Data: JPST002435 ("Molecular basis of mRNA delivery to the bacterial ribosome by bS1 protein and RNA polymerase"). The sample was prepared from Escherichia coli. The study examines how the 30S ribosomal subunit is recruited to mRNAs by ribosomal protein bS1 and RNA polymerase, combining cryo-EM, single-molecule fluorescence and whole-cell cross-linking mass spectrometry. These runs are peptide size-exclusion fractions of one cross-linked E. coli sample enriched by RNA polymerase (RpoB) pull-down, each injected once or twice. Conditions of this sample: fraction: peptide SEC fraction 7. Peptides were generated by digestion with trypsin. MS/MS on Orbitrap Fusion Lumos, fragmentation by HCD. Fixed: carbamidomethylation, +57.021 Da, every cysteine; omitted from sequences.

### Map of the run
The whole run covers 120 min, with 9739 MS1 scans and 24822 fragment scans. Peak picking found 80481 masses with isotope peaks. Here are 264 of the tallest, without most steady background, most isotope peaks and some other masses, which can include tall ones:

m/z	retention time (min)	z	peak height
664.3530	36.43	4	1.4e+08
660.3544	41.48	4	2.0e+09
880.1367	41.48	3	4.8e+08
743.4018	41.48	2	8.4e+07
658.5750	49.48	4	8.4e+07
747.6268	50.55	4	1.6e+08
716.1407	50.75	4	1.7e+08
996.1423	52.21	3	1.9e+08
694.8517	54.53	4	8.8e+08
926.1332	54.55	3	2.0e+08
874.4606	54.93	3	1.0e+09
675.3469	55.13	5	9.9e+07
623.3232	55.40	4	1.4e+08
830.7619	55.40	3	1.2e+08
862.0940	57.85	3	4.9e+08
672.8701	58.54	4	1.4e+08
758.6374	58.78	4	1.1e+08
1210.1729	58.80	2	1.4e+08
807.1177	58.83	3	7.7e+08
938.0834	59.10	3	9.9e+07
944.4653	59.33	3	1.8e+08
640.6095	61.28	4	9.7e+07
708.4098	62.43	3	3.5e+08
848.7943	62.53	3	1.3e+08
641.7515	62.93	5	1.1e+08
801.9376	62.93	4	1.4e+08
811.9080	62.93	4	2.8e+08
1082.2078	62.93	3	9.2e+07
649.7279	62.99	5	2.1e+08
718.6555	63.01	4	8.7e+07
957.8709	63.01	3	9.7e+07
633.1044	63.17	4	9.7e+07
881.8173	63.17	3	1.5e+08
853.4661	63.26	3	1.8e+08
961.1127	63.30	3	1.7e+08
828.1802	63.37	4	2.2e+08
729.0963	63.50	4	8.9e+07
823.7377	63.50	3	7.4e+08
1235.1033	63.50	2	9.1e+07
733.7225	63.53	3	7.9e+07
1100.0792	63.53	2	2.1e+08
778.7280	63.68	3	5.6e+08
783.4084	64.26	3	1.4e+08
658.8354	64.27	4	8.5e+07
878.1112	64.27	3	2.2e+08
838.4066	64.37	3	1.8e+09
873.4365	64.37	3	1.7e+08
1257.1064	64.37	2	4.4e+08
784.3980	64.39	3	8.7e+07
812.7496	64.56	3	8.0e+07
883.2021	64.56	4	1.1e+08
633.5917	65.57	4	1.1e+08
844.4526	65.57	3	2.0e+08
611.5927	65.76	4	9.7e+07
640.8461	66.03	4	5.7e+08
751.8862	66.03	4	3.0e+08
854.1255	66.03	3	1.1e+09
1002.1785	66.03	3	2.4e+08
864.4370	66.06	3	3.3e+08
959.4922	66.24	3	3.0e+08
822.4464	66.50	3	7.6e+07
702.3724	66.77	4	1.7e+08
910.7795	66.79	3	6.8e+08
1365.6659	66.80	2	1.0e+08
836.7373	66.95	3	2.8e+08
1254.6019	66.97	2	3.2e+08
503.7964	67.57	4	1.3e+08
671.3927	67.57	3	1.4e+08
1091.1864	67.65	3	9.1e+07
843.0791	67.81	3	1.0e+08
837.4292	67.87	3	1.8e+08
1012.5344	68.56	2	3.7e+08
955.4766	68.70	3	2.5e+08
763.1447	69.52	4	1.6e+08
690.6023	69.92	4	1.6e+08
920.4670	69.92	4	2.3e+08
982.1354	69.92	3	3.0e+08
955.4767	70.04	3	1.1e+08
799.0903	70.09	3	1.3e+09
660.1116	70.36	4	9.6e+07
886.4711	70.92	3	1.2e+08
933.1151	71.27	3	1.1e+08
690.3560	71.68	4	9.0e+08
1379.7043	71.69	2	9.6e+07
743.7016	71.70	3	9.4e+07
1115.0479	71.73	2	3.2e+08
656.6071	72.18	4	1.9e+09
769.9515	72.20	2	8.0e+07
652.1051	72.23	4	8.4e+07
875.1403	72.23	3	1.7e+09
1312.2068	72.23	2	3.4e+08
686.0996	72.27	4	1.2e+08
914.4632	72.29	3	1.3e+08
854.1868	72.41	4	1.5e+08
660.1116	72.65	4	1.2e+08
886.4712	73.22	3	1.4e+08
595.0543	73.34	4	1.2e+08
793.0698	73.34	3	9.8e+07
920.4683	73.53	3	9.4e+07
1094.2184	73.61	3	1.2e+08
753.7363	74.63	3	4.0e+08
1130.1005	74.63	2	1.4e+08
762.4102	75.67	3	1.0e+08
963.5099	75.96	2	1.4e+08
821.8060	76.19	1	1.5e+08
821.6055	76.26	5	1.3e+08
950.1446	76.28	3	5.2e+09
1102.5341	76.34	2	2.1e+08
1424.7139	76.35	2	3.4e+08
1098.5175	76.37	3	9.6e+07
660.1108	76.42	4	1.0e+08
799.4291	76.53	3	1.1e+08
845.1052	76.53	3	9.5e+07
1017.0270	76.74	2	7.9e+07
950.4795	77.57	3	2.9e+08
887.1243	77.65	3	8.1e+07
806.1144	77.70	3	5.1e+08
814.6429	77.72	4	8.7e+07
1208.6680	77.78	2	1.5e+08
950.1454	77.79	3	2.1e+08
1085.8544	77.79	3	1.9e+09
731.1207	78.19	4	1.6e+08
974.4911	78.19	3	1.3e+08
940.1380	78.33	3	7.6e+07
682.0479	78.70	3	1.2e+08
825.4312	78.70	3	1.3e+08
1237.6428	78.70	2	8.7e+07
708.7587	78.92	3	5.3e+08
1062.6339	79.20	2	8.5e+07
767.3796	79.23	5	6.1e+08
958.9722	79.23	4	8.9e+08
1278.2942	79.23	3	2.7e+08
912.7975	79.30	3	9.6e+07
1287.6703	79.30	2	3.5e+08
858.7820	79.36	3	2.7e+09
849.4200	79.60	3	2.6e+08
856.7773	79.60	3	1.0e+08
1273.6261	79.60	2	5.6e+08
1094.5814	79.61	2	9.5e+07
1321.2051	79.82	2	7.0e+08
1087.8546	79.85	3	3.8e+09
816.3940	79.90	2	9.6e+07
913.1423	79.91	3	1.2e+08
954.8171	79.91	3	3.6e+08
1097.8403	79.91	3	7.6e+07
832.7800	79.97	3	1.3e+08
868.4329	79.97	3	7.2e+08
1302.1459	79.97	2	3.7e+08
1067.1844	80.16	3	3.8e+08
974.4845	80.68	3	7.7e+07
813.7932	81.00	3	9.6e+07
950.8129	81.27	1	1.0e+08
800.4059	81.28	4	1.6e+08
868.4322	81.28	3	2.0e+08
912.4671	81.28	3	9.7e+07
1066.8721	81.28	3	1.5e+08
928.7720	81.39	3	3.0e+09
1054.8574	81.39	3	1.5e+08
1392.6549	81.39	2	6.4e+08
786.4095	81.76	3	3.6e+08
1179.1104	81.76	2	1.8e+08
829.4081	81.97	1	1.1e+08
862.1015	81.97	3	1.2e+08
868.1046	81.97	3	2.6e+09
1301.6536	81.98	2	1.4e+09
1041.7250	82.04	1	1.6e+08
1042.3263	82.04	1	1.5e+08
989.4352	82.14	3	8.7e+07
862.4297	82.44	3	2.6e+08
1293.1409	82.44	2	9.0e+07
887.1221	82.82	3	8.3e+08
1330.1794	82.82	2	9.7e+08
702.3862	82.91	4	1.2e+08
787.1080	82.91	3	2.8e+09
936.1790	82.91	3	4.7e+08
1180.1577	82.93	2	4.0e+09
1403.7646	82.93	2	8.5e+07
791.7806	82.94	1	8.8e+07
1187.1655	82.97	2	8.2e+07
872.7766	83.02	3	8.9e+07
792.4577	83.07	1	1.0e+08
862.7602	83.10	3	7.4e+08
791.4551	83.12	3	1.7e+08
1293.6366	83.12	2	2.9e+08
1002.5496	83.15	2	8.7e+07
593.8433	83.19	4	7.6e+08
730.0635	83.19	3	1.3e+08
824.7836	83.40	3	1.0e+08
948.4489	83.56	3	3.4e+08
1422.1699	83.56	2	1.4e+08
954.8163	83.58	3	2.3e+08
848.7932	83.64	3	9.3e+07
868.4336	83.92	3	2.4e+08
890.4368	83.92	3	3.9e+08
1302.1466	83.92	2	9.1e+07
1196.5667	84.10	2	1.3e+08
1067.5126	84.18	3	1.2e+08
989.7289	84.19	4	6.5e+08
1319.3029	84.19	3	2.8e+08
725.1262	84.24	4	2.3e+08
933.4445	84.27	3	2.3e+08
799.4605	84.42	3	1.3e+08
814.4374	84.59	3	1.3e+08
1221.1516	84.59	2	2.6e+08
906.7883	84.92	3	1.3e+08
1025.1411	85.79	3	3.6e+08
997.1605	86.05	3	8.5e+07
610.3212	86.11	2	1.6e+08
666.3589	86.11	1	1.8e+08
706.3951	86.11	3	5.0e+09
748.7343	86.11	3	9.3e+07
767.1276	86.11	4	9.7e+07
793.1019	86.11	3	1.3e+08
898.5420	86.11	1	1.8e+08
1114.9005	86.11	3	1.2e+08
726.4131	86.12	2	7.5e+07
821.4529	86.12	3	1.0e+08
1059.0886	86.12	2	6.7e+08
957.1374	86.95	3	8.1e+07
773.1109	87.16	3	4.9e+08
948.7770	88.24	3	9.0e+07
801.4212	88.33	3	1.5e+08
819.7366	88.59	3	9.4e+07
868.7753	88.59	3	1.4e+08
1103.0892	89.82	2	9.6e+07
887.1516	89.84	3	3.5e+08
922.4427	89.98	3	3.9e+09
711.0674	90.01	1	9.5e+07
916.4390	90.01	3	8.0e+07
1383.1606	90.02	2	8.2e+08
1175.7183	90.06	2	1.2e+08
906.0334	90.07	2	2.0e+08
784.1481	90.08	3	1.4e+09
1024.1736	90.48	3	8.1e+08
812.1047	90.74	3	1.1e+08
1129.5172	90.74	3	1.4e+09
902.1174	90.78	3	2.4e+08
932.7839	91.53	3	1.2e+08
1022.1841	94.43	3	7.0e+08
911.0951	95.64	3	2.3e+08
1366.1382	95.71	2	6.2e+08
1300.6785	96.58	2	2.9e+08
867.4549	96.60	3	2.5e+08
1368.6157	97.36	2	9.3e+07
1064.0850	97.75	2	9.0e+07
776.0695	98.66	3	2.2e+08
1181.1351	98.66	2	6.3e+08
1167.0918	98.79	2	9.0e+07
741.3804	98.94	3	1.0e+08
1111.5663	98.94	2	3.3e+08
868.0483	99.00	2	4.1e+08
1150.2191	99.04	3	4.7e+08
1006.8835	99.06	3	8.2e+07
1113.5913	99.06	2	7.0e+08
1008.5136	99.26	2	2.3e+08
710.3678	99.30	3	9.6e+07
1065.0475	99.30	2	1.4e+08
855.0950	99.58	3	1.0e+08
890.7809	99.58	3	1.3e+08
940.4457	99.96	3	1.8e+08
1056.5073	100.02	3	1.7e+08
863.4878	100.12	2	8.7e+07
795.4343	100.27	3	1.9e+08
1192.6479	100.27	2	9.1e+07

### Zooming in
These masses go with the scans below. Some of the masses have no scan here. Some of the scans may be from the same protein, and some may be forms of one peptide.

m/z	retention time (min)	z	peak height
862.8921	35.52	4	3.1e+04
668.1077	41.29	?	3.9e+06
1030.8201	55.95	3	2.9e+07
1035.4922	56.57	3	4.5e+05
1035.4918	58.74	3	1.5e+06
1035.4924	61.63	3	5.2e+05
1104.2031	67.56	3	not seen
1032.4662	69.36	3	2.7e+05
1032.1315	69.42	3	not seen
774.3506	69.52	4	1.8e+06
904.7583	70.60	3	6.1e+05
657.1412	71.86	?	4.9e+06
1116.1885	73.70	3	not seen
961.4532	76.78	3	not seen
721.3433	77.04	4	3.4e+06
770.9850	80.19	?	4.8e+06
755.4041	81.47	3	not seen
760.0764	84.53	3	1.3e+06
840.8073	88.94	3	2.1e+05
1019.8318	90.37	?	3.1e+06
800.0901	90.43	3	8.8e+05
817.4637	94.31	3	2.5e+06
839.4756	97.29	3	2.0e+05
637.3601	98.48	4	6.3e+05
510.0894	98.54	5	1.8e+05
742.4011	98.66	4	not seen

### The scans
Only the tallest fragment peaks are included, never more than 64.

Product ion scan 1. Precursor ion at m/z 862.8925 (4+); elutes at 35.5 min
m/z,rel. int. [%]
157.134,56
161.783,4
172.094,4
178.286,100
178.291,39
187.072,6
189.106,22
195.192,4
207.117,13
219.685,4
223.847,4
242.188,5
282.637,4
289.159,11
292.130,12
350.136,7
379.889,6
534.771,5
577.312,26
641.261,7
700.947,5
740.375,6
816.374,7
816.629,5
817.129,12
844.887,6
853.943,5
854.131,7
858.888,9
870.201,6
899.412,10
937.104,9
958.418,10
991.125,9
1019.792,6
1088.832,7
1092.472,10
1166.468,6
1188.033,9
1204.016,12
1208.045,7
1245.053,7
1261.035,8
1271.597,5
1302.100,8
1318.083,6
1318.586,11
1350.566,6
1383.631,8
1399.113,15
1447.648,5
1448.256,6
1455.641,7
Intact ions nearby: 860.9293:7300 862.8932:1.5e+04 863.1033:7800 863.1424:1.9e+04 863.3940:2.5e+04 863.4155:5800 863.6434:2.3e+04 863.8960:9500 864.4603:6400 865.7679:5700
Marked peaks: none
Ranking: not identified

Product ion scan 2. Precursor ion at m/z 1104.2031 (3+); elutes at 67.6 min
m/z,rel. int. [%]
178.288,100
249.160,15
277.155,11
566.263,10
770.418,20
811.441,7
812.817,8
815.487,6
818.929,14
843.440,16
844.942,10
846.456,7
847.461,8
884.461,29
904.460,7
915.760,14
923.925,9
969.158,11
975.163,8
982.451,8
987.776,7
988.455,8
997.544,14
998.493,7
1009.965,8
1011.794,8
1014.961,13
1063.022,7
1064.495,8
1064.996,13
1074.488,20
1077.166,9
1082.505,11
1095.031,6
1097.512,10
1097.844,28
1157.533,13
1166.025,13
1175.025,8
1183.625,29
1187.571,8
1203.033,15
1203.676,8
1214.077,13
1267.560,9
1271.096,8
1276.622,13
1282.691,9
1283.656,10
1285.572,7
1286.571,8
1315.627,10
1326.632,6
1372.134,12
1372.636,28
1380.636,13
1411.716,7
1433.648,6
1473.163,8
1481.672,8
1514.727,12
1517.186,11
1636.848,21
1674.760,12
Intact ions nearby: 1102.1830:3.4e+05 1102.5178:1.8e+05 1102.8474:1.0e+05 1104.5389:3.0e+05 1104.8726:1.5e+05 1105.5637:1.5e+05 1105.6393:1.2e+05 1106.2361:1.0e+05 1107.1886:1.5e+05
Marked peaks: y7 770.418; y8 +N 884.461; y9 +I 997.544; y10 +W 1183.625; y11 +V 1282.691; y14 +PQE 1636.848; y14 2+ 818.929; y17 2+ +QAC 998.493; b10 1074.488; b11 +L 1187.571; b12 +Q 1315.627; b14 +QA 1514.727; b15 +C 1674.760; b18 2+ +PQE 1014.961; b19 2+ +V 1064.495; b20 2+ +W 1157.533; b21 2+ +I 1214.077; b22 2+ +N 1271.096; b19 2+ M+1 1064.996
Ranking:
1) THSSYGNIDVLQQACPQEVWINPIDAQAR [high, 90%]
From: Probable dimethyl sulfoxide reductase chain YnfF (ynfF, P77783)

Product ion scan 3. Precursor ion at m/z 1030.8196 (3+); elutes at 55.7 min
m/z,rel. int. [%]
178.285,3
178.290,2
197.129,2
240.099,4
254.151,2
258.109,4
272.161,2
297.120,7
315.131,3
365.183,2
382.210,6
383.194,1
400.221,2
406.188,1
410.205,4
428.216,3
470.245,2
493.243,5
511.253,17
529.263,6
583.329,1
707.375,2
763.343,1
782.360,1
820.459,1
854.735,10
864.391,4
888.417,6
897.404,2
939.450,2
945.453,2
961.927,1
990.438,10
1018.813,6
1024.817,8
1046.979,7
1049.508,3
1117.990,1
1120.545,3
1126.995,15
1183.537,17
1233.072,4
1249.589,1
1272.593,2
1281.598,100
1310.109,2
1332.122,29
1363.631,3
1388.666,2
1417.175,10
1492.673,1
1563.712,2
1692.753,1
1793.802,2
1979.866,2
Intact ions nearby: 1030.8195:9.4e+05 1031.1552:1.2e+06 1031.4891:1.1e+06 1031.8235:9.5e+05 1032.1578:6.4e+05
Marked peaks: y3 +CAR 406.188; y6 +EEV 763.343; y7 +T 864.391; y9 +GK 1049.508; y10 +A 1120.545; y11 +E 1249.589; y12 +N 1363.631; y13 +E 1492.673; y14 +A 1563.712; y14 2+ 782.360; y15 +E 1692.753; y16 +T 1793.802; y16 2+ 897.404; y17 2+ +E 961.927; y18 +G 1979.866; y18 2+ 990.438; y19 2+ +I 1046.979; y20 2+ +C 1126.995; y21 2+ +L 1183.537; y22 2+ +V 1233.072; y23 2+ +P 1281.598; y24 2+ +T 1332.122; y25 2+ +L 1388.666; y26 2+ +G 1417.175; b2 +EQ 258.109; b3 +G 315.131; b4 +L 428.216; b5 +T 529.263; y20-H2O 2+ 1117.990; y23-H2O 2+ 1272.593; b2-H2O 240.099; b3-H2O 297.120; b4-H2O 410.205; b5-H2O 511.253; b7-H2O 707.375; b8-H2O 820.459; a4 400.221; precursor-H2O 3+ 1024.817; int PV 197.129; int GLT-H2O 254.151; int GLT 272.161; int PVLC 470.245; int PVLCI 583.329
Ranking:
1) EQGLTPVLCIGETEAENEAGKTEEVCAR [very high, 99%]
From: Triosephosphate isomerase (tpiA, P0A860)

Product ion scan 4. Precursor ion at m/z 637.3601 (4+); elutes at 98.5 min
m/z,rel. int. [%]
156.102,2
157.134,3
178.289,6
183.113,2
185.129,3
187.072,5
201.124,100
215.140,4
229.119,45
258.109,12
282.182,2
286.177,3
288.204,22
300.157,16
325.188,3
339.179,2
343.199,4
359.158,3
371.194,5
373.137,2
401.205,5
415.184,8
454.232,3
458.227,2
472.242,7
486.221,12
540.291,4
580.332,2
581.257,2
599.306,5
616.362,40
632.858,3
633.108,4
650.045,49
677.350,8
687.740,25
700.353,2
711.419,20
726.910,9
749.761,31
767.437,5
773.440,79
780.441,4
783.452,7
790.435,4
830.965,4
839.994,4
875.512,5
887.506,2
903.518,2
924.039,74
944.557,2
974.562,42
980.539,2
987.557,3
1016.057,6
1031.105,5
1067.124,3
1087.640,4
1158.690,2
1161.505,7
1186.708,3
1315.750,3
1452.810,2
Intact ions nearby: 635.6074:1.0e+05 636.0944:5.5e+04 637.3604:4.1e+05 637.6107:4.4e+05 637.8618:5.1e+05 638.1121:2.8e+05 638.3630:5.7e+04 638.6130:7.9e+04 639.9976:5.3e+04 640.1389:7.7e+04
Marked peaks: y2 +LR 288.204; y4 +HD 540.291; y5 +H 677.350; y5 2+ 339.179; y6 +L 790.435; y7 +I 903.518; y8 +A 974.562; y9 +I 1087.640; y10 +V 1186.708; y11 +E 1315.750; y12 +H 1452.810; y12 2+ 726.910; y13 2+ +L 783.452; y14 2+ +L 839.994; y15 2+ +A 875.512; y16 2+ +P 924.039; y16 3+ 616.362; y17 3+ +T 650.045; y18 2+ +I 1031.105; y18 3+ 687.740; y19 3+ +A 711.419; y20 3+ +D 749.761; y21 3+ +A 773.440; y21 4+ 580.332; b2 +DI 229.119; b3 +A 300.157; b4 +D 415.184; b5 +A 486.221; b6 +I 599.306; b7 +T 700.353; a2 201.124; a5 458.227; precursor-H2O 4+ 632.858; precursor-NH3 4+ 633.108; int IA-CO 157.134; int IA 185.129; int AD 187.072; int IT 215.140; int ADA 258.109; int PAL 282.182; int AIT 286.177; int IADA 371.194; int DAIT 401.205
Ranking:
1) DIADAITPALLHEVIAILHHDLR [very high, 99%]
From: 4-hydroxythreonine-4-phosphate dehydrogenase (pdxA, P19624)

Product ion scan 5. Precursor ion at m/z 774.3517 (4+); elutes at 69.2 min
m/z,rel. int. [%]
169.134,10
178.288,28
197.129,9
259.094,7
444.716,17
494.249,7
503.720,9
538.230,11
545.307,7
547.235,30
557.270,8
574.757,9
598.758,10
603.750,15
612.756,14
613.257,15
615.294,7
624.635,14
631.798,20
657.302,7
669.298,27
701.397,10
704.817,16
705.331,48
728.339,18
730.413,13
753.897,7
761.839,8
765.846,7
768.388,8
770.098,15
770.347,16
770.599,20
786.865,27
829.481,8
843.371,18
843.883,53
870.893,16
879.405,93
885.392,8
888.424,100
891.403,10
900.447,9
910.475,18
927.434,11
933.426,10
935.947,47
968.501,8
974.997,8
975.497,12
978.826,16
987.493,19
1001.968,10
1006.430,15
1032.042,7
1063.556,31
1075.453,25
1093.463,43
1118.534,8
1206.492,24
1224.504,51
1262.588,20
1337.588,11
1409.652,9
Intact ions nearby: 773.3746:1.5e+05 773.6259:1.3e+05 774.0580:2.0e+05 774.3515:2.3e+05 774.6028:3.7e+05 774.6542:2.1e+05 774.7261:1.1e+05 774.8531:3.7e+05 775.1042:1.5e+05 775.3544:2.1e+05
Marked peaks: y5 557.270; y8 +PAY 888.424; y8 2+ 444.716; y9 +V 987.493; y9 2+ 494.249; y10 +M 1118.534; y12 +GS 1262.588; y12 2+ 631.798; y13 +F 1409.652; y13 2+ 705.331; y14 2+ +Y 786.865; y15 2+ +N 843.883; y16 2+ +A 879.405; y17 2+ +I 935.947; b6 657.302; b7 +A 728.339; b8 +Y 891.403; b9 +D 1006.430; b9 2+ 503.720; b10 +S 1093.463; b10 2+ 547.235; b11 +M 1224.504; b11 2+ 612.756; b12 +I 1337.588; b12 2+ 669.298; b13 2+ +A 704.817; b14 2+ +N 761.839; b15 2+ +Y 843.371; y16-NH3 2+ 870.893; y17-NH3 2+ 927.434; b10-H2O 1075.453; b10-H2O 2+ 538.230; b11-H2O 1206.492; b11-H2O 2+ 603.750; precursor-NH3 4+ 770.098; int VP-CO 169.134; int VP 197.129; b11 2+ M+1 613.257; precursor-NH3 4+ M+1 770.347; precursor-NH3 4+ M+2 770.599
Ranking:
1) AFEHTAAYDSMIANYFGSMVPAYHGESK [very high, 99%]
From: Bifunctional purine biosynthesis protein PurH (purH, Q8X611)

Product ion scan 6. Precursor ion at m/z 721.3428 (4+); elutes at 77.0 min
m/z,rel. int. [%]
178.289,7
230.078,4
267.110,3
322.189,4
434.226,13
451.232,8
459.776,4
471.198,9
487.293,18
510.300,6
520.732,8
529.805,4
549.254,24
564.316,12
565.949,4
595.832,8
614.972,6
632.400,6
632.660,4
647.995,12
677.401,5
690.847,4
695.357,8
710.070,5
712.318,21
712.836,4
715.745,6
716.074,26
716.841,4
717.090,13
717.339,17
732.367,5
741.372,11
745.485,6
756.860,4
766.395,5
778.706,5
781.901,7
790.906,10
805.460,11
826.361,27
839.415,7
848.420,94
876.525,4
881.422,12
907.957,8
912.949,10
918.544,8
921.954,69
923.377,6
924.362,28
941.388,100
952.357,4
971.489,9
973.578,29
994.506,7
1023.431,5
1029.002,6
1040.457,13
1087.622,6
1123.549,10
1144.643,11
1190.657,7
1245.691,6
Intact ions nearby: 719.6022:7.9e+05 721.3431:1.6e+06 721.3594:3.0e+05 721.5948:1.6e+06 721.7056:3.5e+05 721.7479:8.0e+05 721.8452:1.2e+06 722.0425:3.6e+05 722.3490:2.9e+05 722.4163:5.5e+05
Marked peaks: y4 434.226; y5 +D 549.254; y6 +Y 712.318; y7 +N 826.361; y8 +D 941.388; y8 2+ 471.198; y9 +V 1040.457; y9 2+ 520.732; b3 +IAH 322.189; b4 +E 451.232; b5 +L 564.316; b6 +M 695.357; b7 +A 766.395; b8 +D 881.422; b9 +L 994.506; b10 +E 1123.549; b12 2+ +KE 690.847; b13 2+ +T 741.372; b14 2+ +V 790.906; b15 2+ +D 848.420; b15 3+ 565.949; b16 2+ +F 921.954; b16 3+ 614.972; b17 2+ +V 971.489; b17 3+ 647.995; b18 2+ +D 1029.002; b20 3+ +NY 778.706; y8-H2O 923.377; y8-NH3 924.362; y9-NH3 1023.431; b13-H2O 2+ 732.367; b14-H2O 2+ 781.901; b15-H2O 2+ 839.415; b16-H2O 2+ 912.949; precursor-H2O 4+ 716.841; precursor-NH3 4+ 717.090; int DN 230.078; int HE 267.110; precursor-NH3 4+ M+1 717.339
Ranking:
1) IAHELMADLEKETVDFVDNYDGTEK [very high, 99%]
From: DNA gyrase subunit A (gyrA, P0AES4)

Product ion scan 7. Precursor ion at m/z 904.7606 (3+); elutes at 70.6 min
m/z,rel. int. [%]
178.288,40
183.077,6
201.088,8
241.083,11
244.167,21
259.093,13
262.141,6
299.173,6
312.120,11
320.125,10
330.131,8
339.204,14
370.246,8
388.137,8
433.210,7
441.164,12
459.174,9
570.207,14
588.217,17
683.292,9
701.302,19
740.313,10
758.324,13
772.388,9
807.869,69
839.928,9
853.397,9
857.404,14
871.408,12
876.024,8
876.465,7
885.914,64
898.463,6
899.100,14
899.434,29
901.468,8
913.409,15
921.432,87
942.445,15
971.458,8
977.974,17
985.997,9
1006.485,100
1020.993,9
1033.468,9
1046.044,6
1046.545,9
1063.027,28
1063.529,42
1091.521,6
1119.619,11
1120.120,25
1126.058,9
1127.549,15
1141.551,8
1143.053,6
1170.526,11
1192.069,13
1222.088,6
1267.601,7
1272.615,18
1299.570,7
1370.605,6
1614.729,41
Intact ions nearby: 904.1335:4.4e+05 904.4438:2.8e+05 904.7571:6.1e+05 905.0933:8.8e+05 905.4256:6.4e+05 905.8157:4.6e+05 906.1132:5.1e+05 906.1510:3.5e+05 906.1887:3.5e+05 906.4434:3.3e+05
Marked peaks: y2 +DK 262.141; y8 1033.468; y9 +H 1170.526; y10 +E 1299.570; y11 +A 1370.605; y13 +PF 1614.729; y13 2+ 807.869; y14 2+ +V 857.404; y15 2+ +G 885.914; y16 2+ +A 921.432; y17 2+ +I 977.974; y19 2+ +LG 1063.027; y20 2+ +E 1127.549; y21 2+ +E 1192.069; b2 +EA 201.088; b3 +E 330.131; b4 +E 459.174; b5 +E 588.217; b6 +L 701.302; b7 +G 758.324; b8 +I 871.408; b9 +A 942.445; b19 2+ 1006.485; b2-H2O 183.077; b3-H2O 312.120; b4-H2O 441.164; b5-H2O 570.207; b6-H2O 683.292; b7-H2O 740.313; b8-H2O 853.397; int EE-H2O 241.083; int EE 259.093; int GIAG 299.173; int EEE 388.137; y19 2+ M+1 1063.529
Ranking:
1) EAEEELGIAGVPFAEHGQFYFEDK [very high, 99%]
From: Uncharacterized Nudix hydrolase YfcD (yfcD, P65558)

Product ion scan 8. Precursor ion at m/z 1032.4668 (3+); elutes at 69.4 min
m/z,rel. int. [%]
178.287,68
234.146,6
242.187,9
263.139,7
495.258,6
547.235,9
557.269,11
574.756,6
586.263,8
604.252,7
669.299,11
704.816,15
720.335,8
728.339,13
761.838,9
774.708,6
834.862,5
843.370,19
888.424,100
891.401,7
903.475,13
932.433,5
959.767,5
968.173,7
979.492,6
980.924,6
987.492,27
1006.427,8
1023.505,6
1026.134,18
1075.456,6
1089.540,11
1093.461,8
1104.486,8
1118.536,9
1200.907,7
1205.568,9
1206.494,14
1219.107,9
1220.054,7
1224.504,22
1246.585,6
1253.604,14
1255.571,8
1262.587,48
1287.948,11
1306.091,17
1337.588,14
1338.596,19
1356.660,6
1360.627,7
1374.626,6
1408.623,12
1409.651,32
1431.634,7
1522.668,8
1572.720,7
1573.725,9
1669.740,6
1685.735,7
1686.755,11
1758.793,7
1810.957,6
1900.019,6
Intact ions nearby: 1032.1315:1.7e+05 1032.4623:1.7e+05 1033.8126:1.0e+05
Marked peaks: y2 +SK 234.146; y5 +HGE 557.269; y6 +Y 720.335; y8 +PA 888.424; y9 +V 987.492; y10 +M 1118.536; y11 +S 1205.568; y12 +G 1262.587; y13 +F 1409.651; y14 +Y 1572.720; y15 +N 1686.755; b5 586.263; b7 +AA 728.339; b8 +Y 891.401; b9 +D 1006.427; b10 +S 1093.461; b10 2+ 547.235; b11 +M 1224.504; b12 +I 1337.588; b12 2+ 669.299; b13 +A 1408.623; b13 2+ 704.816; b14 +N 1522.668; b14 2+ 761.838; b15 +Y 1685.735; b15 2+ 843.370; y15-NH3 1669.740; b10-H2O 1075.456; b11-H2O 1206.494; b15-NH3 2+ 834.862; precursor-H2O 3+ 1026.134; b12 M+1 1338.596; y14 M+1 1573.725
Ranking:
1) AFEHTAAYDSMIANYFGSMVPAYHGESK via the M+1 peak [high, 90%]
From: Bifunctional purine biosynthesis protein PurH (purH, Q8X611)

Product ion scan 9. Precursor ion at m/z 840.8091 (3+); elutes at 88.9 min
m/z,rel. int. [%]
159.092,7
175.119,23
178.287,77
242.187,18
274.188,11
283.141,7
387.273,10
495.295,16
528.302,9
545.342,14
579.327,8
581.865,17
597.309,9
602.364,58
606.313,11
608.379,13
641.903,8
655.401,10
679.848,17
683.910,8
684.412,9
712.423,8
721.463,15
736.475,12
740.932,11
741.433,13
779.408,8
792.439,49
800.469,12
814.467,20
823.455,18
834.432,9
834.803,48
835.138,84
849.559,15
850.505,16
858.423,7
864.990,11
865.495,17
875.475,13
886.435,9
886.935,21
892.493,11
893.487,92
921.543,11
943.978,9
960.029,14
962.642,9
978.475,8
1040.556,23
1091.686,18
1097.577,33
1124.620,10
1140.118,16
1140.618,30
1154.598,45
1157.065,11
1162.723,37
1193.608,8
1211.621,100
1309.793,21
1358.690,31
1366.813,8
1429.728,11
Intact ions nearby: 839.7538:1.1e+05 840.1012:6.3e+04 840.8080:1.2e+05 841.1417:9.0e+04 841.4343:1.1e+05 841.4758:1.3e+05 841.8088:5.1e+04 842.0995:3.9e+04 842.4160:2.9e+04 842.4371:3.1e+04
Marked peaks: y1 +R 175.119; y2 +V 274.188; y3 +L 387.273; y5 +SA 545.342; y6 +G 602.364; y7 +W[Trp->Kynurenin] 792.439; y8 +T 893.487; y9 +F 1040.556; y10 +G 1097.577; y11 +G 1154.598; y12 +G 1211.621; y12 2+ 606.313; y13 +F 1358.690; y13 2+ 679.848; y14 +A 1429.728; y22 2+ 1140.118; b2 +IK 242.187; b7 736.475; b8 +L 849.559; b9 +L 962.642; b10 +E 1091.686; b11 +A 1162.723; b11 2+ 581.865; b12 +F 1309.793; b12 2+ 655.401; b13 +G 1366.813; b13 2+ 683.910; b14 2+ +G 712.423; b15 2+ +G 740.932; b16 2+ +F 814.467; b17 2+ +T 864.990; b18 2+ +W[Trp->Kynurenin] 960.029; y8-H2O 875.475; y12-H2O 1193.608; y12-H2O 2+ 597.309; precursor-H2O 3+ 834.803; precursor-NH3 3+ 835.138; int PGQ 283.141; int PGQLV 495.295; int PGQLVL 608.379; imm W 159.092; b13 2+ M+1 684.412; b15 2+ M+1 741.433; b17 2+ M+1 865.495; y22 2+ M+1 1140.618
Ranking:
1) IKPGQLVLLEAFGGGFTW[Trp->Kynurenin]GSALVR [high, 90%]
From: Beta-ketoacyl-[acyl-carrier-protein] synthase III (fabH, P0A6R2)

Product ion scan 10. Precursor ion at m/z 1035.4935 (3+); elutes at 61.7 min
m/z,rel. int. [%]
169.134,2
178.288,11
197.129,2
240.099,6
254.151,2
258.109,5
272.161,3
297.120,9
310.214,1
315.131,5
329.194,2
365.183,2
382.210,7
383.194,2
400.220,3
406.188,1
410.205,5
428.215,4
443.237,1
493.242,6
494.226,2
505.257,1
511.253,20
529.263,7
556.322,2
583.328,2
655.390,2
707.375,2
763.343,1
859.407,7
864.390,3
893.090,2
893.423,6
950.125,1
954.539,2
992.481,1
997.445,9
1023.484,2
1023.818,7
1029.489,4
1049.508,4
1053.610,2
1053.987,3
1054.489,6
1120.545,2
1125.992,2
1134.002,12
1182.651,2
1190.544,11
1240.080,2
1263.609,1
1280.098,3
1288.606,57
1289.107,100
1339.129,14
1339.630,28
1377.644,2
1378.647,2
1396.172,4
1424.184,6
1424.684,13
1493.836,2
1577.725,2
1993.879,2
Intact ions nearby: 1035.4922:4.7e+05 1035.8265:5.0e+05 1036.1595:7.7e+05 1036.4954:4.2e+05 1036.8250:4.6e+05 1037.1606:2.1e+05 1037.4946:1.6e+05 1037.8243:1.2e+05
Relative to scan 3, the neutral mass is about 14.02 Da heavier. The peaks in common include that scan's b3, b4, b5, y3, y6, y7, y9 and y10. Shifted by that mass, divided by the ion's charge: that scan's y11 to 1263.609, y12 to 1377.644, y14 to 1577.725, y18 to 1993.879, y18 2+ to 997.445.
Marked peaks: y3 +CAR 406.188; y4 +V 505.257; y6 +EE 763.343; y7 +T 864.390; y8 +K 992.481; y9 +G 1049.508; y10 +A 1120.545; y11 +E[Methyl] 1263.609; y12 +N 1377.644; y14 +AE 1577.725; y18 1993.879; y18 2+ 997.445; y19 2+ +I 1053.987; y20 2+ +C 1134.002; y21 2+ +L 1190.544; y22 2+ +V 1240.080; y23 2+ +P 1288.606; y24 2+ +T 1339.129; y26 2+ +GL 1424.184; b2 +EQ 258.109; b3 +G 315.131; b4 +L 428.215; b5 +T 529.263; y23-NH3 2+ 1280.098; b2-H2O 240.099; b3-H2O 297.120; b4-H2O 410.205; b5-H2O 511.253; b7-H2O 707.375; a4 400.220; precursor-H2O 3+ 1029.489; int PV-CO 169.134; int PV 197.129; int GLT-H2O 254.151; int GLT 272.161; int PVL 310.214; int PVLCI 583.328; y19 2+ M+1 1054.489; y23 2+ M+1 1289.107; y24 2+ M+1 1339.630; y12 M+1 1378.647; y26 2+ M+1 1424.684
Ranking:
1) EQGLTPVLCIGETEAENE[Methyl]AGKTEEVCAR [high, 90%]
From: Triosephosphate isomerase (tpiA, P0A860)

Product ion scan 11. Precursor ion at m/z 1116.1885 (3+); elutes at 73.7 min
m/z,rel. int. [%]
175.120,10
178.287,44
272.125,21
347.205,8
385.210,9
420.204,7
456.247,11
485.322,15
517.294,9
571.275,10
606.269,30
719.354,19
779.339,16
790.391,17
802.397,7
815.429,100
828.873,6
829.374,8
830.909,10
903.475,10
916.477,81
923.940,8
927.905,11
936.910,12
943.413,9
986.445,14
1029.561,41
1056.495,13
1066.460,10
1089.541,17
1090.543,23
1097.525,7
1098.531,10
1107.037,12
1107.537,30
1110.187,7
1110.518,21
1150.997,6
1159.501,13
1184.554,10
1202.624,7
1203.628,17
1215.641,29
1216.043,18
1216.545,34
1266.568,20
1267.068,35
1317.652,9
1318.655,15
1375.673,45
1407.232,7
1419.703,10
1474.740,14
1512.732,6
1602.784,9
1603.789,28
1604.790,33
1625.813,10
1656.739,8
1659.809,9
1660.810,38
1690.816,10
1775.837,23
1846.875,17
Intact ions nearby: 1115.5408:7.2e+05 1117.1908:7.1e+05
Marked peaks: y1 +R 175.120; y3 +TA 347.205; y7 815.429; y8 +T 916.477; y9 +L 1029.561; y10 +W 1215.641; y11 +C 1375.673; y12 +V 1474.740; y13 +E 1603.789; y13 2+ 802.397; y14 +S 1690.816; b9 943.413; b10 +L 1056.495; b11 +Q 1184.554; b14 2+ +EDE 779.339; b15 +V 1656.739; b15 2+ 828.873; b17 2+ +SE 936.910; b18 2+ +V 986.445; b19 2+ +C 1066.460; b20 2+ +W 1159.501; b21 2+ +L 1216.043; b22 2+ +T 1266.568; b17-H2O 2+ 927.905; b20-NH3 2+ 1150.997; precursor-H2O 3+ 1110.187; precursor-NH3 3+ 1110.518; b15 2+ M+1 829.374; b21 2+ M+1 1216.545; b22 2+ M+1 1267.068; y13 M+1 1604.790
Ranking:
1) SCVSHGPFALQEDEVSEVCWLTPEEITAR [very high, 99%]
From: Uncharacterized Nudix hydrolase YfcD (yfcD, P65558)

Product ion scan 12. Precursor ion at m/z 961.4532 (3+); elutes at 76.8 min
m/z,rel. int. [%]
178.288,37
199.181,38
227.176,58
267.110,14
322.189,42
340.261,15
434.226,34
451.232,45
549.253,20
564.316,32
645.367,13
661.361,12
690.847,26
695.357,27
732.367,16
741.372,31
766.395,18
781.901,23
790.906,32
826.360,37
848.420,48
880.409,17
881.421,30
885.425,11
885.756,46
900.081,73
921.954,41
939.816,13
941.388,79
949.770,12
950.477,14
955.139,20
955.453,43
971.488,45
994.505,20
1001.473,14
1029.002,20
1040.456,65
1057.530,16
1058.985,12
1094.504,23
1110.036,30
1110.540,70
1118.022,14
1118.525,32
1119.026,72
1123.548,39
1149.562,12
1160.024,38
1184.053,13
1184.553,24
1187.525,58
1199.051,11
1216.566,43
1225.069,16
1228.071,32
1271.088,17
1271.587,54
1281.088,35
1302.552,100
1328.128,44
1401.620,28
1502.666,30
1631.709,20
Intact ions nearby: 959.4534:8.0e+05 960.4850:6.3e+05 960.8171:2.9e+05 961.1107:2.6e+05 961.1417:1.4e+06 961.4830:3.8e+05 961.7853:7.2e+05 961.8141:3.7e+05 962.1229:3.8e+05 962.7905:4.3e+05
The same neutral mass as scan 6, at another charge and at about the same time. The peaks in common include scan 6's b16 2+, b17 2+, b18 2+, y4, y5, y7, y8 and y9.
Marked peaks: y4 434.226; y5 +D 549.253; y7 +NY 826.360; y8 +D 941.388; y9 +V 1040.456; y10 +F 1187.525; y11 +D 1302.552; y12 +V 1401.620; y13 +T 1502.666; y14 +E 1631.709; y15 2+ +K 880.409; y17 2+ +LE 1001.473; y18 2+ +D 1058.985; y19 2+ +A 1094.504; y20 2+ +M 1160.024; y21 2+ +L 1216.566; y22 2+ +E 1281.088; y23 3+ +H 900.081; b3 +IAH 322.189; b4 +E 451.232; b5 +L 564.316; b6 +M 695.357; b7 +A 766.395; b8 +D 881.421; b9 +L 994.505; b10 +E 1123.548; b12 2+ +KE 690.847; b13 2+ +T 741.372; b14 2+ +V 790.906; b15 2+ +D 848.420; b16 2+ +F 921.954; b17 2+ +V 971.488; b18 2+ +D 1029.002; b21 2+ +NYD 1225.069; b13-H2O 2+ 732.367; b14-H2O 2+ 781.901; precursor-H2O 3+ 955.453; int HE 267.110
Ranking:
1) IAHELMADLEKETVDFVDNYDGTEK [very high, 99%]
From: DNA gyrase subunit A (gyrA, P0AES4)

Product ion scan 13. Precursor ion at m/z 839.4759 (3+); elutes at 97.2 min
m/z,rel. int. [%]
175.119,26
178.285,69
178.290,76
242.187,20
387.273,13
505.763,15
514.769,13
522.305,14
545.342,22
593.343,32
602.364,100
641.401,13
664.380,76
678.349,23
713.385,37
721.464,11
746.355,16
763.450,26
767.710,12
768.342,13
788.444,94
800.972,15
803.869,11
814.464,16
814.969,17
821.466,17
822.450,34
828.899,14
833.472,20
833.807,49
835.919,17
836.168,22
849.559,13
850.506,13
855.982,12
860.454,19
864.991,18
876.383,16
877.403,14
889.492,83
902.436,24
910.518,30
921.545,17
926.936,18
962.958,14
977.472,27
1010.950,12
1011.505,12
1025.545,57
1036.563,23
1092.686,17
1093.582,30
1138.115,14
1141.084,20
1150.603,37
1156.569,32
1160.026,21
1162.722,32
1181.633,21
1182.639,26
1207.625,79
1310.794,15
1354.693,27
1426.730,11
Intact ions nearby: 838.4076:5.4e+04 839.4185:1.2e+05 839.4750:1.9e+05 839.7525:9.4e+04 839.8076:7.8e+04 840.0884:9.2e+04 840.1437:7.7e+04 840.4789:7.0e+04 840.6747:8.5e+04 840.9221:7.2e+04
Relative to scan 9, this peptide measures about 4.00 Da lighter. Shared peaks include scan 9's b8, b11, b16 2+, b17 2+, y1, y3, y5 and y6. Shifted by that mass: scan 9's y7 to 788.444, y8 to 889.492, y9 to 1036.563, y10 to 1093.582, y11 to 1150.603.
Marked peaks: y1 +R 175.119; y3 +LV 387.273; y5 +SA 545.342; y6 +G 602.364; y7 +W 788.444; y8 +T 889.492; y9 +F 1036.563; y10 +G 1093.582; y11 +G 1150.603; y12 +G 1207.625; y13 +F 1354.693; y22 2+ 1138.115; b2 +IK 242.187; b8 849.559; b11 +LEA 1162.722; b16 2+ 814.464; b17 2+ +T 864.991; b17-H2O 2+ 855.982; precursor-H2O 3+ 833.472; precursor-NH3 3+ 833.807; b16 2+ M+1 814.969
Ranking:
1) IKPGQLVLLEAFGGGFTWGSALVR [very high, 99%]
From: Beta-ketoacyl-[acyl-carrier-protein] synthase III (fabH, P0A6R2)
Looks chimeric with: DKQDLIFGCEQGVDFVAASFIR, charge 3, m/z 839.08; its peaks: y4 522.305; y5 593.343; y6 664.380; b6 713.385; y7 763.450; b7 860.454; y8 910.518; y9 1025.545; y11 1181.633

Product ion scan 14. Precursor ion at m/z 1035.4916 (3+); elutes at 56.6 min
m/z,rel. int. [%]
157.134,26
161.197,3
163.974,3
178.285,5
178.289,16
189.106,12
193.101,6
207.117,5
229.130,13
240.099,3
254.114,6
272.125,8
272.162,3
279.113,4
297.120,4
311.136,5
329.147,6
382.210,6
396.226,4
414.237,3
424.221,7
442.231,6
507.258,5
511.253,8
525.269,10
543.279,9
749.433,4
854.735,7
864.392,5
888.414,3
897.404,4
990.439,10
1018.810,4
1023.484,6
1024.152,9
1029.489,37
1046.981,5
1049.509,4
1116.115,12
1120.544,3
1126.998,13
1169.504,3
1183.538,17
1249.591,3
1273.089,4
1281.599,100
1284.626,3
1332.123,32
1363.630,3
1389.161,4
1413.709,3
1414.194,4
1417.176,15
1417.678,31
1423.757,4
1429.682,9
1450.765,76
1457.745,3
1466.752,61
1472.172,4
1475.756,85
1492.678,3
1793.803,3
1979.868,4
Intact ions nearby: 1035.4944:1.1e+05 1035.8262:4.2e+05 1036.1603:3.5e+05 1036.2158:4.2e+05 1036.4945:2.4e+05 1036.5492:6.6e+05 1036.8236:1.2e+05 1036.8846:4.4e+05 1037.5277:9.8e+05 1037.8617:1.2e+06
The same precursor as scan 10, but 5 min earlier. A modification may sit on another residue here, which would move the fragments between the two sites. Recurring here: scan 10's y7, y9 and y10.
Marked peaks: y7 864.392; y9 +GK 1049.509; y10 +A 1120.544; y11 +E 1249.591; y12 +N 1363.630; y13 +E 1492.678; y16 +TEA 1793.803; y16 2+ 897.404; y18 +GE 1979.868; y18 2+ 990.439; y19 2+ +I 1046.981; y20 2+ +C 1126.998; y21 2+ +L 1183.538; y23 2+ +PV 1281.599; y24 2+ +T 1332.123; y26 2+ +GL 1417.176; b2 +E[Methyl]Q 272.125; b3 +G 329.147; b4 +L 442.231; b5 +T 543.279; y2-NH3 229.130; y23-NH3 2+ 1273.089; b2-H2O 254.114; b3-H2O 311.136; b4-H2O 424.221; b5-H2O 525.269; a4 414.237; precursor-H2O 3+ 1029.489; int GLT 272.162; y26 2+ M+1 1417.678
Ranking:
1) E[Methyl]QGLTPVLCIGETEAENEAGKTEEVCAR [high, 90%]
From: Triosephosphate isomerase (tpiA, P0A860)

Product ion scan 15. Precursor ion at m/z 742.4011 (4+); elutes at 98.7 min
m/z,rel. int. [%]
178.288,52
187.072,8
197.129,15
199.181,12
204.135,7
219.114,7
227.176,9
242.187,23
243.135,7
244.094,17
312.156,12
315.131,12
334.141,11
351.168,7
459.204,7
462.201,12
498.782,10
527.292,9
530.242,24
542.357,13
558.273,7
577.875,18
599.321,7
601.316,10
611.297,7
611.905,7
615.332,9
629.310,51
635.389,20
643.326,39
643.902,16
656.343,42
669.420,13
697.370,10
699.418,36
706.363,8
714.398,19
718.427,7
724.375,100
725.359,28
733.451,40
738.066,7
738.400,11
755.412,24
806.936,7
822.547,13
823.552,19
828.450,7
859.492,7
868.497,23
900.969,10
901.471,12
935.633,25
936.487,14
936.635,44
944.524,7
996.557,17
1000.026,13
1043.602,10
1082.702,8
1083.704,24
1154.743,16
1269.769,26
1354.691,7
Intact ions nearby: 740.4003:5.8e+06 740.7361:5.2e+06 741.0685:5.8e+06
Marked peaks: y5 599.321; y6 +G 656.343; y7 +V 755.412; y8 +L 868.497; y9 +Q 996.557; y9 2+ 498.782; b9 828.450; b18 2+ 900.969; b19 2+ +A 936.487; b18 2+ M+1 901.471
Ranking:
1) AALESTLAAITESLKEGDAVQLVGFGTFK [high, 90%]
From: DNA-binding protein HU-alpha (hupA, P0ACF2)

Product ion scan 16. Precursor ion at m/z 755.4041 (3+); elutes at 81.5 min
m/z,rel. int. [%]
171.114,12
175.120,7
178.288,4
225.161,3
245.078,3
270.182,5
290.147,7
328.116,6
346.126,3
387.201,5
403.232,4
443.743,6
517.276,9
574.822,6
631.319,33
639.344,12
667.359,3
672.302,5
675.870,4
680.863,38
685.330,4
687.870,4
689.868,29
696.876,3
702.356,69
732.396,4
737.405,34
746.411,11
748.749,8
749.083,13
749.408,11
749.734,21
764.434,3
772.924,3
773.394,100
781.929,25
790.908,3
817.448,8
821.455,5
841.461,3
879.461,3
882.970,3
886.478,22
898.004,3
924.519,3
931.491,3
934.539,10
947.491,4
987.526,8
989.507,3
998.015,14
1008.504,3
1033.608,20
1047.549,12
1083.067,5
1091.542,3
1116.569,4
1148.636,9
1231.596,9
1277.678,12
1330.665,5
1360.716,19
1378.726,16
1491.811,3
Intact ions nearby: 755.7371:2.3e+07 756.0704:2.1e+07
Marked peaks: y1 +R 175.120; y2 +D 290.147; y3 +L 403.232; y4 +N 517.276; y5 +N 631.319; y6 +A 702.356; y7 +A 773.394; y7 2+ 387.201; y8 +L 886.478; y8 2+ 443.743; y9 +T 987.526; y10 +E 1116.569; y11 +D 1231.596; y12 +V 1330.665; y14 2+ +HI 790.908; y16 2+ +LA 882.970; y17 2+ +E 947.491; y18 2+ +T 998.015; y19 2+ +V 1047.549; y20 2+ +A 1083.067; b2 +VA 171.114; b3 +V 270.182; b8 821.455; b9 +I 934.539; b10 +V 1033.608; b11 +D 1148.636; b11 2+ 574.822; b12 +E 1277.678; b12 2+ 639.344; b13 +T 1378.726; b13 2+ 689.868; b14 +L 1491.811; b14 2+ 746.411; b15 2+ +A 781.929; b16 2+ +A 817.448; b18 2+ +NN 931.491; y6-NH3 685.330; y18-NH3 2+ 989.507; b13-H2O 1360.716; b13-H2O 2+ 680.863; b14-H2O 2+ 737.405; b15-H2O 2+ 772.924; precursor-H2O 3+ 749.408; precursor-NH3 3+ 749.734; int DE 245.078; int DET-H2O 328.116; int DET 346.126
Ranking:
1) VAVTELAHIVDETLAANNLDR [very high, 99%]
From: Beta-ketoacyl-[acyl-carrier-protein] synthase III (fabH, P0A6R2)

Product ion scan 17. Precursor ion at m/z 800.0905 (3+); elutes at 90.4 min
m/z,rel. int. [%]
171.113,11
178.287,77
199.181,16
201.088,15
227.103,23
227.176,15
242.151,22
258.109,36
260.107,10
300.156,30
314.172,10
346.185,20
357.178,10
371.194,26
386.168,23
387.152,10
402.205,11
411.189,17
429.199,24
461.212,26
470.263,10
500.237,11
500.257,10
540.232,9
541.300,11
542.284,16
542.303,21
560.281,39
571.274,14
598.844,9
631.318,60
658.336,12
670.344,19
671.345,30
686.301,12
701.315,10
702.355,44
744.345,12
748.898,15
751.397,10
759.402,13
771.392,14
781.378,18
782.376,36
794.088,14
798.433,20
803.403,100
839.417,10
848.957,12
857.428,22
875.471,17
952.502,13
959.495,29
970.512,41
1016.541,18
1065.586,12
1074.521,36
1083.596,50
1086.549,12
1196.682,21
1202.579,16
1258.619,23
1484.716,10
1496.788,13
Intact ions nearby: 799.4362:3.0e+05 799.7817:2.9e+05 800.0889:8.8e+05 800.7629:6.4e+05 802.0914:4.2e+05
Marked peaks: y3 +GNR 346.185; y4 +D 461.212; y5 +V 560.281; y6 +A 631.318; y7 +A 702.355; y8 +T 803.403; y8 2+ 402.205; y10 +GV 959.495; y11 +D 1074.521; y12 +Q 1202.579; y13 2+ +L 658.336; y21 2+ 1086.549; b2 +LL 227.176; b7 744.345; b8 +L 857.428; b9 +L 970.512; b10 +L 1083.596; b11 +L 1196.682; b14 +QDG 1496.788; b8-H2O 839.417; b9-H2O 952.502; b10-H2O 1065.586; a2 199.181; precursor-H2O 3+ 794.088; int AV 171.113; int LQ 242.151; int LQD 357.178; int VDGN 386.168; int LLQD 470.263
Ranking:
1) LLSEGDELLLLQDGVTAAVDGNR [very high, 99%]
From: Protein TusB (tusB, Q8X885)

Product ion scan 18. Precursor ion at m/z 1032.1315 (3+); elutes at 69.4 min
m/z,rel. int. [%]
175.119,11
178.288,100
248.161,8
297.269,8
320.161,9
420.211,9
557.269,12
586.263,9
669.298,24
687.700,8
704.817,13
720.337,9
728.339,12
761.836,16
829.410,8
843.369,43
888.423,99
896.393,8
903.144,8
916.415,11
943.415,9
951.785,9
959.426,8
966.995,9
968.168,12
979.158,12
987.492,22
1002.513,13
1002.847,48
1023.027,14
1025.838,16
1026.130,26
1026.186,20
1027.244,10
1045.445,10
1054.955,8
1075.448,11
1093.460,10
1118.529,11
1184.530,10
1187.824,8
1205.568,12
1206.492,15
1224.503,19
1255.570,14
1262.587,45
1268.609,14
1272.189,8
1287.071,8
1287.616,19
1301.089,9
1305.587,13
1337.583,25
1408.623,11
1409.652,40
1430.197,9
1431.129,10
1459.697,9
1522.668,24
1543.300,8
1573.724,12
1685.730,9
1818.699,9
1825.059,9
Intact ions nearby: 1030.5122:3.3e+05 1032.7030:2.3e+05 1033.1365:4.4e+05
The same neutral mass as scan 5, in a different charge state and at about the same time. The peaks in common include that scan's b14 2+, b15 2+, y5, y8, y9, y10, y12 and y13.
Marked peaks: y4 420.211; y5 +H 557.269; y6 +Y 720.337; y8 +PA 888.423; y9 +V 987.492; y10 +M 1118.529; y11 +S 1205.568; y12 +G 1262.587; y13 +F 1409.652; y24 2+ 1305.587; y25 3+ +H 916.415; y26 3+ +E 959.426; b5 586.263; b7 +AA 728.339; b10 +YDS 1093.460; b11 +M 1224.503; b12 +I 1337.583; b12 2+ 669.298; b13 +A 1408.623; b13 2+ 704.817; b14 +N 1522.668; b14 2+ 761.836; b15 +Y 1685.730; b15 2+ 843.369; b26 2+ 1431.129; b10-H2O 1075.448; b11-H2O 1206.492; b19-H2O 2+ 1045.445; a3 320.161; precursor-H2O 3+ 1026.130
Ranking:
1) AFEHTAAYDSMIANYFGSMVPAYHGESK [very high, 99%]
From: Bifunctional purine biosynthesis protein PurH (purH, Q8X611)

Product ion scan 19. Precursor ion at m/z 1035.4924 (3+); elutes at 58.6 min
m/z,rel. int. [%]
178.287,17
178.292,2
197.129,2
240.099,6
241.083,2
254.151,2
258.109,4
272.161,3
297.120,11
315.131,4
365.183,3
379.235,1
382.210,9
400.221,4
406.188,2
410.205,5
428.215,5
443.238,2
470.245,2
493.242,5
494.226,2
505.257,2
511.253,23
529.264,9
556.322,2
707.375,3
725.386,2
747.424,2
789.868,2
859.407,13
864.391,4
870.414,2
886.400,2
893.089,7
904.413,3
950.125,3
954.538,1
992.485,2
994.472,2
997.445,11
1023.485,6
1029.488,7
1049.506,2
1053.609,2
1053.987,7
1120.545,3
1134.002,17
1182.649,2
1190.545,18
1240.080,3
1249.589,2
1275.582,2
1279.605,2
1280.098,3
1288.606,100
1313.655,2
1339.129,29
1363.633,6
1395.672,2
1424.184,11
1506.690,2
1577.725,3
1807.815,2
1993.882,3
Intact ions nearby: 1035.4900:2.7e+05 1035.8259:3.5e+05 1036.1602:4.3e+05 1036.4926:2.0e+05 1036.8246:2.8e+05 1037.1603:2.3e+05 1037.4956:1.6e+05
The same precursor as scan 14, but 2 min later. A modification may sit on another residue here, which would move the fragments between the two sites. Shared peaks include that scan's y7, y9, y10, y11 and y12.
Marked peaks: y3 +CAR 406.188; y4 +V 505.257; y7 +TEE 864.391; y8 +K 992.485; y9 +G 1049.506; y10 +A 1120.545; y11 +E 1249.589; y12 +N 1363.633; y13 +E[Methyl] 1506.690; y14 +A 1577.725; y16 +TE 1807.815; y16 2+ 904.413; y18 +GE 1993.882; y18 2+ 997.445; y19 2+ +I 1053.987; y20 2+ +C 1134.002; y21 2+ +L 1190.545; y22 2+ +V 1240.080; y23 2+ +P 1288.606; y24 2+ +T 1339.129; y25 2+ +L 1395.672; y26 2+ +G 1424.184; b2 +EQ 258.109; b3 +G 315.131; b4 +L 428.215; b5 +T 529.264; b7 +PV 725.386; y23-H2O 2+ 1279.605; y23-NH3 2+ 1280.098; b2-H2O 240.099; b2-NH3 241.083; b3-H2O 297.120; b4-H2O 410.205; b5-H2O 511.253; b7-H2O 707.375; a4 400.221; precursor-H2O 3+ 1029.488; int PV 197.129; int GLT-H2O 254.151; int GLT 272.161; int PVLC 470.245
Ranking:
1) EQGLTPVLCIGETEAE[Methyl]NEAGKTEEVCAR [high, 90%]
From: Triosephosphate isomerase (tpiA, P0A860)

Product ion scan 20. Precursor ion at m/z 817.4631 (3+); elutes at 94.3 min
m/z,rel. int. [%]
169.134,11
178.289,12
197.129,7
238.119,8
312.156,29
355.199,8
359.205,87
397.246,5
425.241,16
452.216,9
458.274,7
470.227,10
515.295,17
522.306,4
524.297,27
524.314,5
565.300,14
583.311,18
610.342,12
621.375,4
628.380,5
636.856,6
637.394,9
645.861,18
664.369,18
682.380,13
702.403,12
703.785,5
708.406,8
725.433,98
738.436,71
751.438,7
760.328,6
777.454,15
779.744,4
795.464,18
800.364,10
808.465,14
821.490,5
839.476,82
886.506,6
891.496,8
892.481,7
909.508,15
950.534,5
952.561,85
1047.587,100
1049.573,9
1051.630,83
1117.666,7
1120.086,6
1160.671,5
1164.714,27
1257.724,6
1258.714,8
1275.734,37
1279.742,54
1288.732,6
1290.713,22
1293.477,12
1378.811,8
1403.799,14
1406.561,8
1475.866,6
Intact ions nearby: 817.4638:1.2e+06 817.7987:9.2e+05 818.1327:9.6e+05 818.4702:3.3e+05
Marked peaks: y4 522.306; y5 +V 621.375; y6 +S 708.406; y7 +L 821.490; y8 +E 950.534; y9 +P 1047.587; y9 2+ 524.297; y10 +L 1160.671; y12 +GA 1288.732; b8 886.506; b9 +Y 1049.573; b11 2+ +LG 610.342; b12 +A 1290.713; b12 2+ 645.861; b13 +L 1403.799; b13 2+ 702.403; y9-H2O 2+ 515.295; b12-H2O 2+ 636.856
Ranking:
1) KFPAETVLYLGALPELSVSFLR [very high, 99%]
From: Catabolite repressor/activator (cra, P0ACP3)

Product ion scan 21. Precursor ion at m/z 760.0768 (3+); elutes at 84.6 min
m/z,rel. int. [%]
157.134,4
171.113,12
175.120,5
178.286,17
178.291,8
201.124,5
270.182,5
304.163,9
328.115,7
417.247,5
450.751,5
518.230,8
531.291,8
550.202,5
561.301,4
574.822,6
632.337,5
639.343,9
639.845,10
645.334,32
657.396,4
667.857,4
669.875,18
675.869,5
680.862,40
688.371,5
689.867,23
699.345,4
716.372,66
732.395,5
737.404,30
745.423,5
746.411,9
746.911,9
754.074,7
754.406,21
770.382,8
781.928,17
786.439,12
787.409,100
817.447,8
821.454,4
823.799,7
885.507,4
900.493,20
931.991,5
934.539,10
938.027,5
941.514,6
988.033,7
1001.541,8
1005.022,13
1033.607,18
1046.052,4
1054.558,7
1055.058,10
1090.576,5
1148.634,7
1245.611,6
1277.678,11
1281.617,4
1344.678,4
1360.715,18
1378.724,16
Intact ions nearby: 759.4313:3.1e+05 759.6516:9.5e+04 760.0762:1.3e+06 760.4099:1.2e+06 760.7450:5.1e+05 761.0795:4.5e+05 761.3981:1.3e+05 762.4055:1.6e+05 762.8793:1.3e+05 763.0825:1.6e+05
Marked peaks: none
Ranking: unassigned

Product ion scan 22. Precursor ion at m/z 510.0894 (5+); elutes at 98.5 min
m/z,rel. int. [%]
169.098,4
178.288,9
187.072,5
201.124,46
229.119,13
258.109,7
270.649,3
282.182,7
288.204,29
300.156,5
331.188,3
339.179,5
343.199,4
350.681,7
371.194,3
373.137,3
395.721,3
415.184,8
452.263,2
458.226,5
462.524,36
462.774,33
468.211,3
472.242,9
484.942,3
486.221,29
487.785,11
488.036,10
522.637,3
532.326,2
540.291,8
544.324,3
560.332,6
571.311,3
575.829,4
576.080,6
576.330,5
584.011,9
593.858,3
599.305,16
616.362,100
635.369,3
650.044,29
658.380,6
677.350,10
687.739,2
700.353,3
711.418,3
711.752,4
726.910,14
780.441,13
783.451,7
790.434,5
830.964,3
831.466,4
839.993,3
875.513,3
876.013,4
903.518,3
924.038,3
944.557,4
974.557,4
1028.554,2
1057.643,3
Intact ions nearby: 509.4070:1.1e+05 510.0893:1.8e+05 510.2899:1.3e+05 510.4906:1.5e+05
Same neutral mass as scan 4, in a different charge state and at about the same time. Shared peaks include that scan's y13 2+, y14 2+, y15 2+, y16 2+, y16 3+, y17 3+, y18 3+ and y19 3+.
Marked peaks: y2 +LR 288.204; y4 +HD 540.291; y4 2+ 270.649; y5 +H 677.350; y5 2+ 339.179; y6 +L 790.434; y6 2+ 395.721; y7 +I 903.518; y7 2+ 452.263; y8 +A 974.557; y8 2+ 487.785; y9 2+ +I 544.324; y10 2+ +V 593.858; y11 2+ +E 658.380; y12 2+ +H 726.910; y12 3+ 484.942; y13 2+ +L 783.451; y13 3+ 522.637; y14 2+ +L 839.993; y14 3+ 560.332; y15 2+ +A 875.513; y15 3+ 584.011; y16 2+ +P 924.038; y16 3+ 616.362; y17 3+ +T 650.044; y18 3+ +I 687.739; y19 3+ +A 711.418; b2 +DI 229.119; b3 +A 300.156; b4 +D 415.184; b5 +A 486.221; b6 +I 599.305; b7 +T 700.353; b5-H2O 468.211; a2 201.124; a5 458.226; a6 571.311; int PA 169.098; int AD 187.072; int ADA 258.109; int PAL 282.182; int IADA 371.194; int PALLH 532.326; y19 3+ M+1 711.752; y15 2+ M+1 876.013
Ranking:
1) DIADAITPALLHEVIAILHHDLR [very high, 99%]
From: 4-hydroxythreonine-4-phosphate dehydrogenase (pdxA, P19624)

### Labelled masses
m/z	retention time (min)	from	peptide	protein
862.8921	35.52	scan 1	unassigned	-
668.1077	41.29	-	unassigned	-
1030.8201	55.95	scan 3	EQGLTPVLCIGETEAENEAGKTEEVCAR	tpiA
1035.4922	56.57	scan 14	E[Methyl]QGLTPVLCIGETEAENEAGKTEEVCAR	tpiA
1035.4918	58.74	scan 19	EQGLTPVLCIGETEAE[Methyl]NEAGKTEEVCAR	tpiA
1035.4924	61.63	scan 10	EQGLTPVLCIGETEAENE[Methyl]AGKTEEVCAR	tpiA
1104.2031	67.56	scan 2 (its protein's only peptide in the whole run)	THSSYGNIDVLQQACPQEVWINPIDAQAR	ynfF (rests on one peptide)
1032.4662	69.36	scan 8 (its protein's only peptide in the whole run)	AFEHTAAYDSMIANYFGSMVPAYHGESK via the M+1 peak	purH (rests on one peptide)
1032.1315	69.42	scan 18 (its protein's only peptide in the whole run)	AFEHTAAYDSMIANYFGSMVPAYHGESK	purH (rests on one peptide)
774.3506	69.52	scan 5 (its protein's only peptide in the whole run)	AFEHTAAYDSMIANYFGSMVPAYHGESK	purH (rests on one peptide)
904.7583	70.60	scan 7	EAEEELGIAGVPFAEHGQFYFEDK	yfcD
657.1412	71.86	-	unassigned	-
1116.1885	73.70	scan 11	SCVSHGPFALQEDEVSEVCWLTPEEITAR	yfcD
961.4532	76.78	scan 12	IAHELMADLEKETVDFVDNYDGTEK	gyrA
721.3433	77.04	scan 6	IAHELMADLEKETVDFVDNYDGTEK	gyrA
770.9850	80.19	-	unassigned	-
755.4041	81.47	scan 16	VAVTELAHIVDETLAANNLDR	fabH
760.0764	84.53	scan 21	unassigned	-
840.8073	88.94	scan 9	IKPGQLVLLEAFGGGFTW[Trp->Kynurenin]GSALVR	fabH
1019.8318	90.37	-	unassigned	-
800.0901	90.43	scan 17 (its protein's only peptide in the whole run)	LLSEGDELLLLQDGVTAAVDGNR	tusB (rests on one peptide)
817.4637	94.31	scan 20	KFPAETVLYLGALPELSVSFLR	cra
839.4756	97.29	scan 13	IKPGQLVLLEAFGGGFTWGSALVR	fabH
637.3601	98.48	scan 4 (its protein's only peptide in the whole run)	DIADAITPALLHEVIAILHHDLR	pdxA (rests on one peptide)
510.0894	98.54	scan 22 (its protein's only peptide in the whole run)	DIADAITPALLHEVIAILHHDLR	pdxA (rests on one peptide)
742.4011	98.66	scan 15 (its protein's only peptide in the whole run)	AALESTLAAITESLKEGDAVQLVGFGTFK	hupA (rests on one peptide)

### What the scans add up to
- Scans 7 and 11: 2 peptides of Uncharacterized Nudix hydrolase YfcD (yfcD, P65558). These scans cover residues 88-111 and 121-149 of its 180 residues.
- Scans 9, 13 and 16: 2 peptides of Beta-ketoacyl-[acyl-carrier-protein] synthase III (fabH, P0A6R2). These scans cover residues 215-235 and 293-316 of its 317 residues.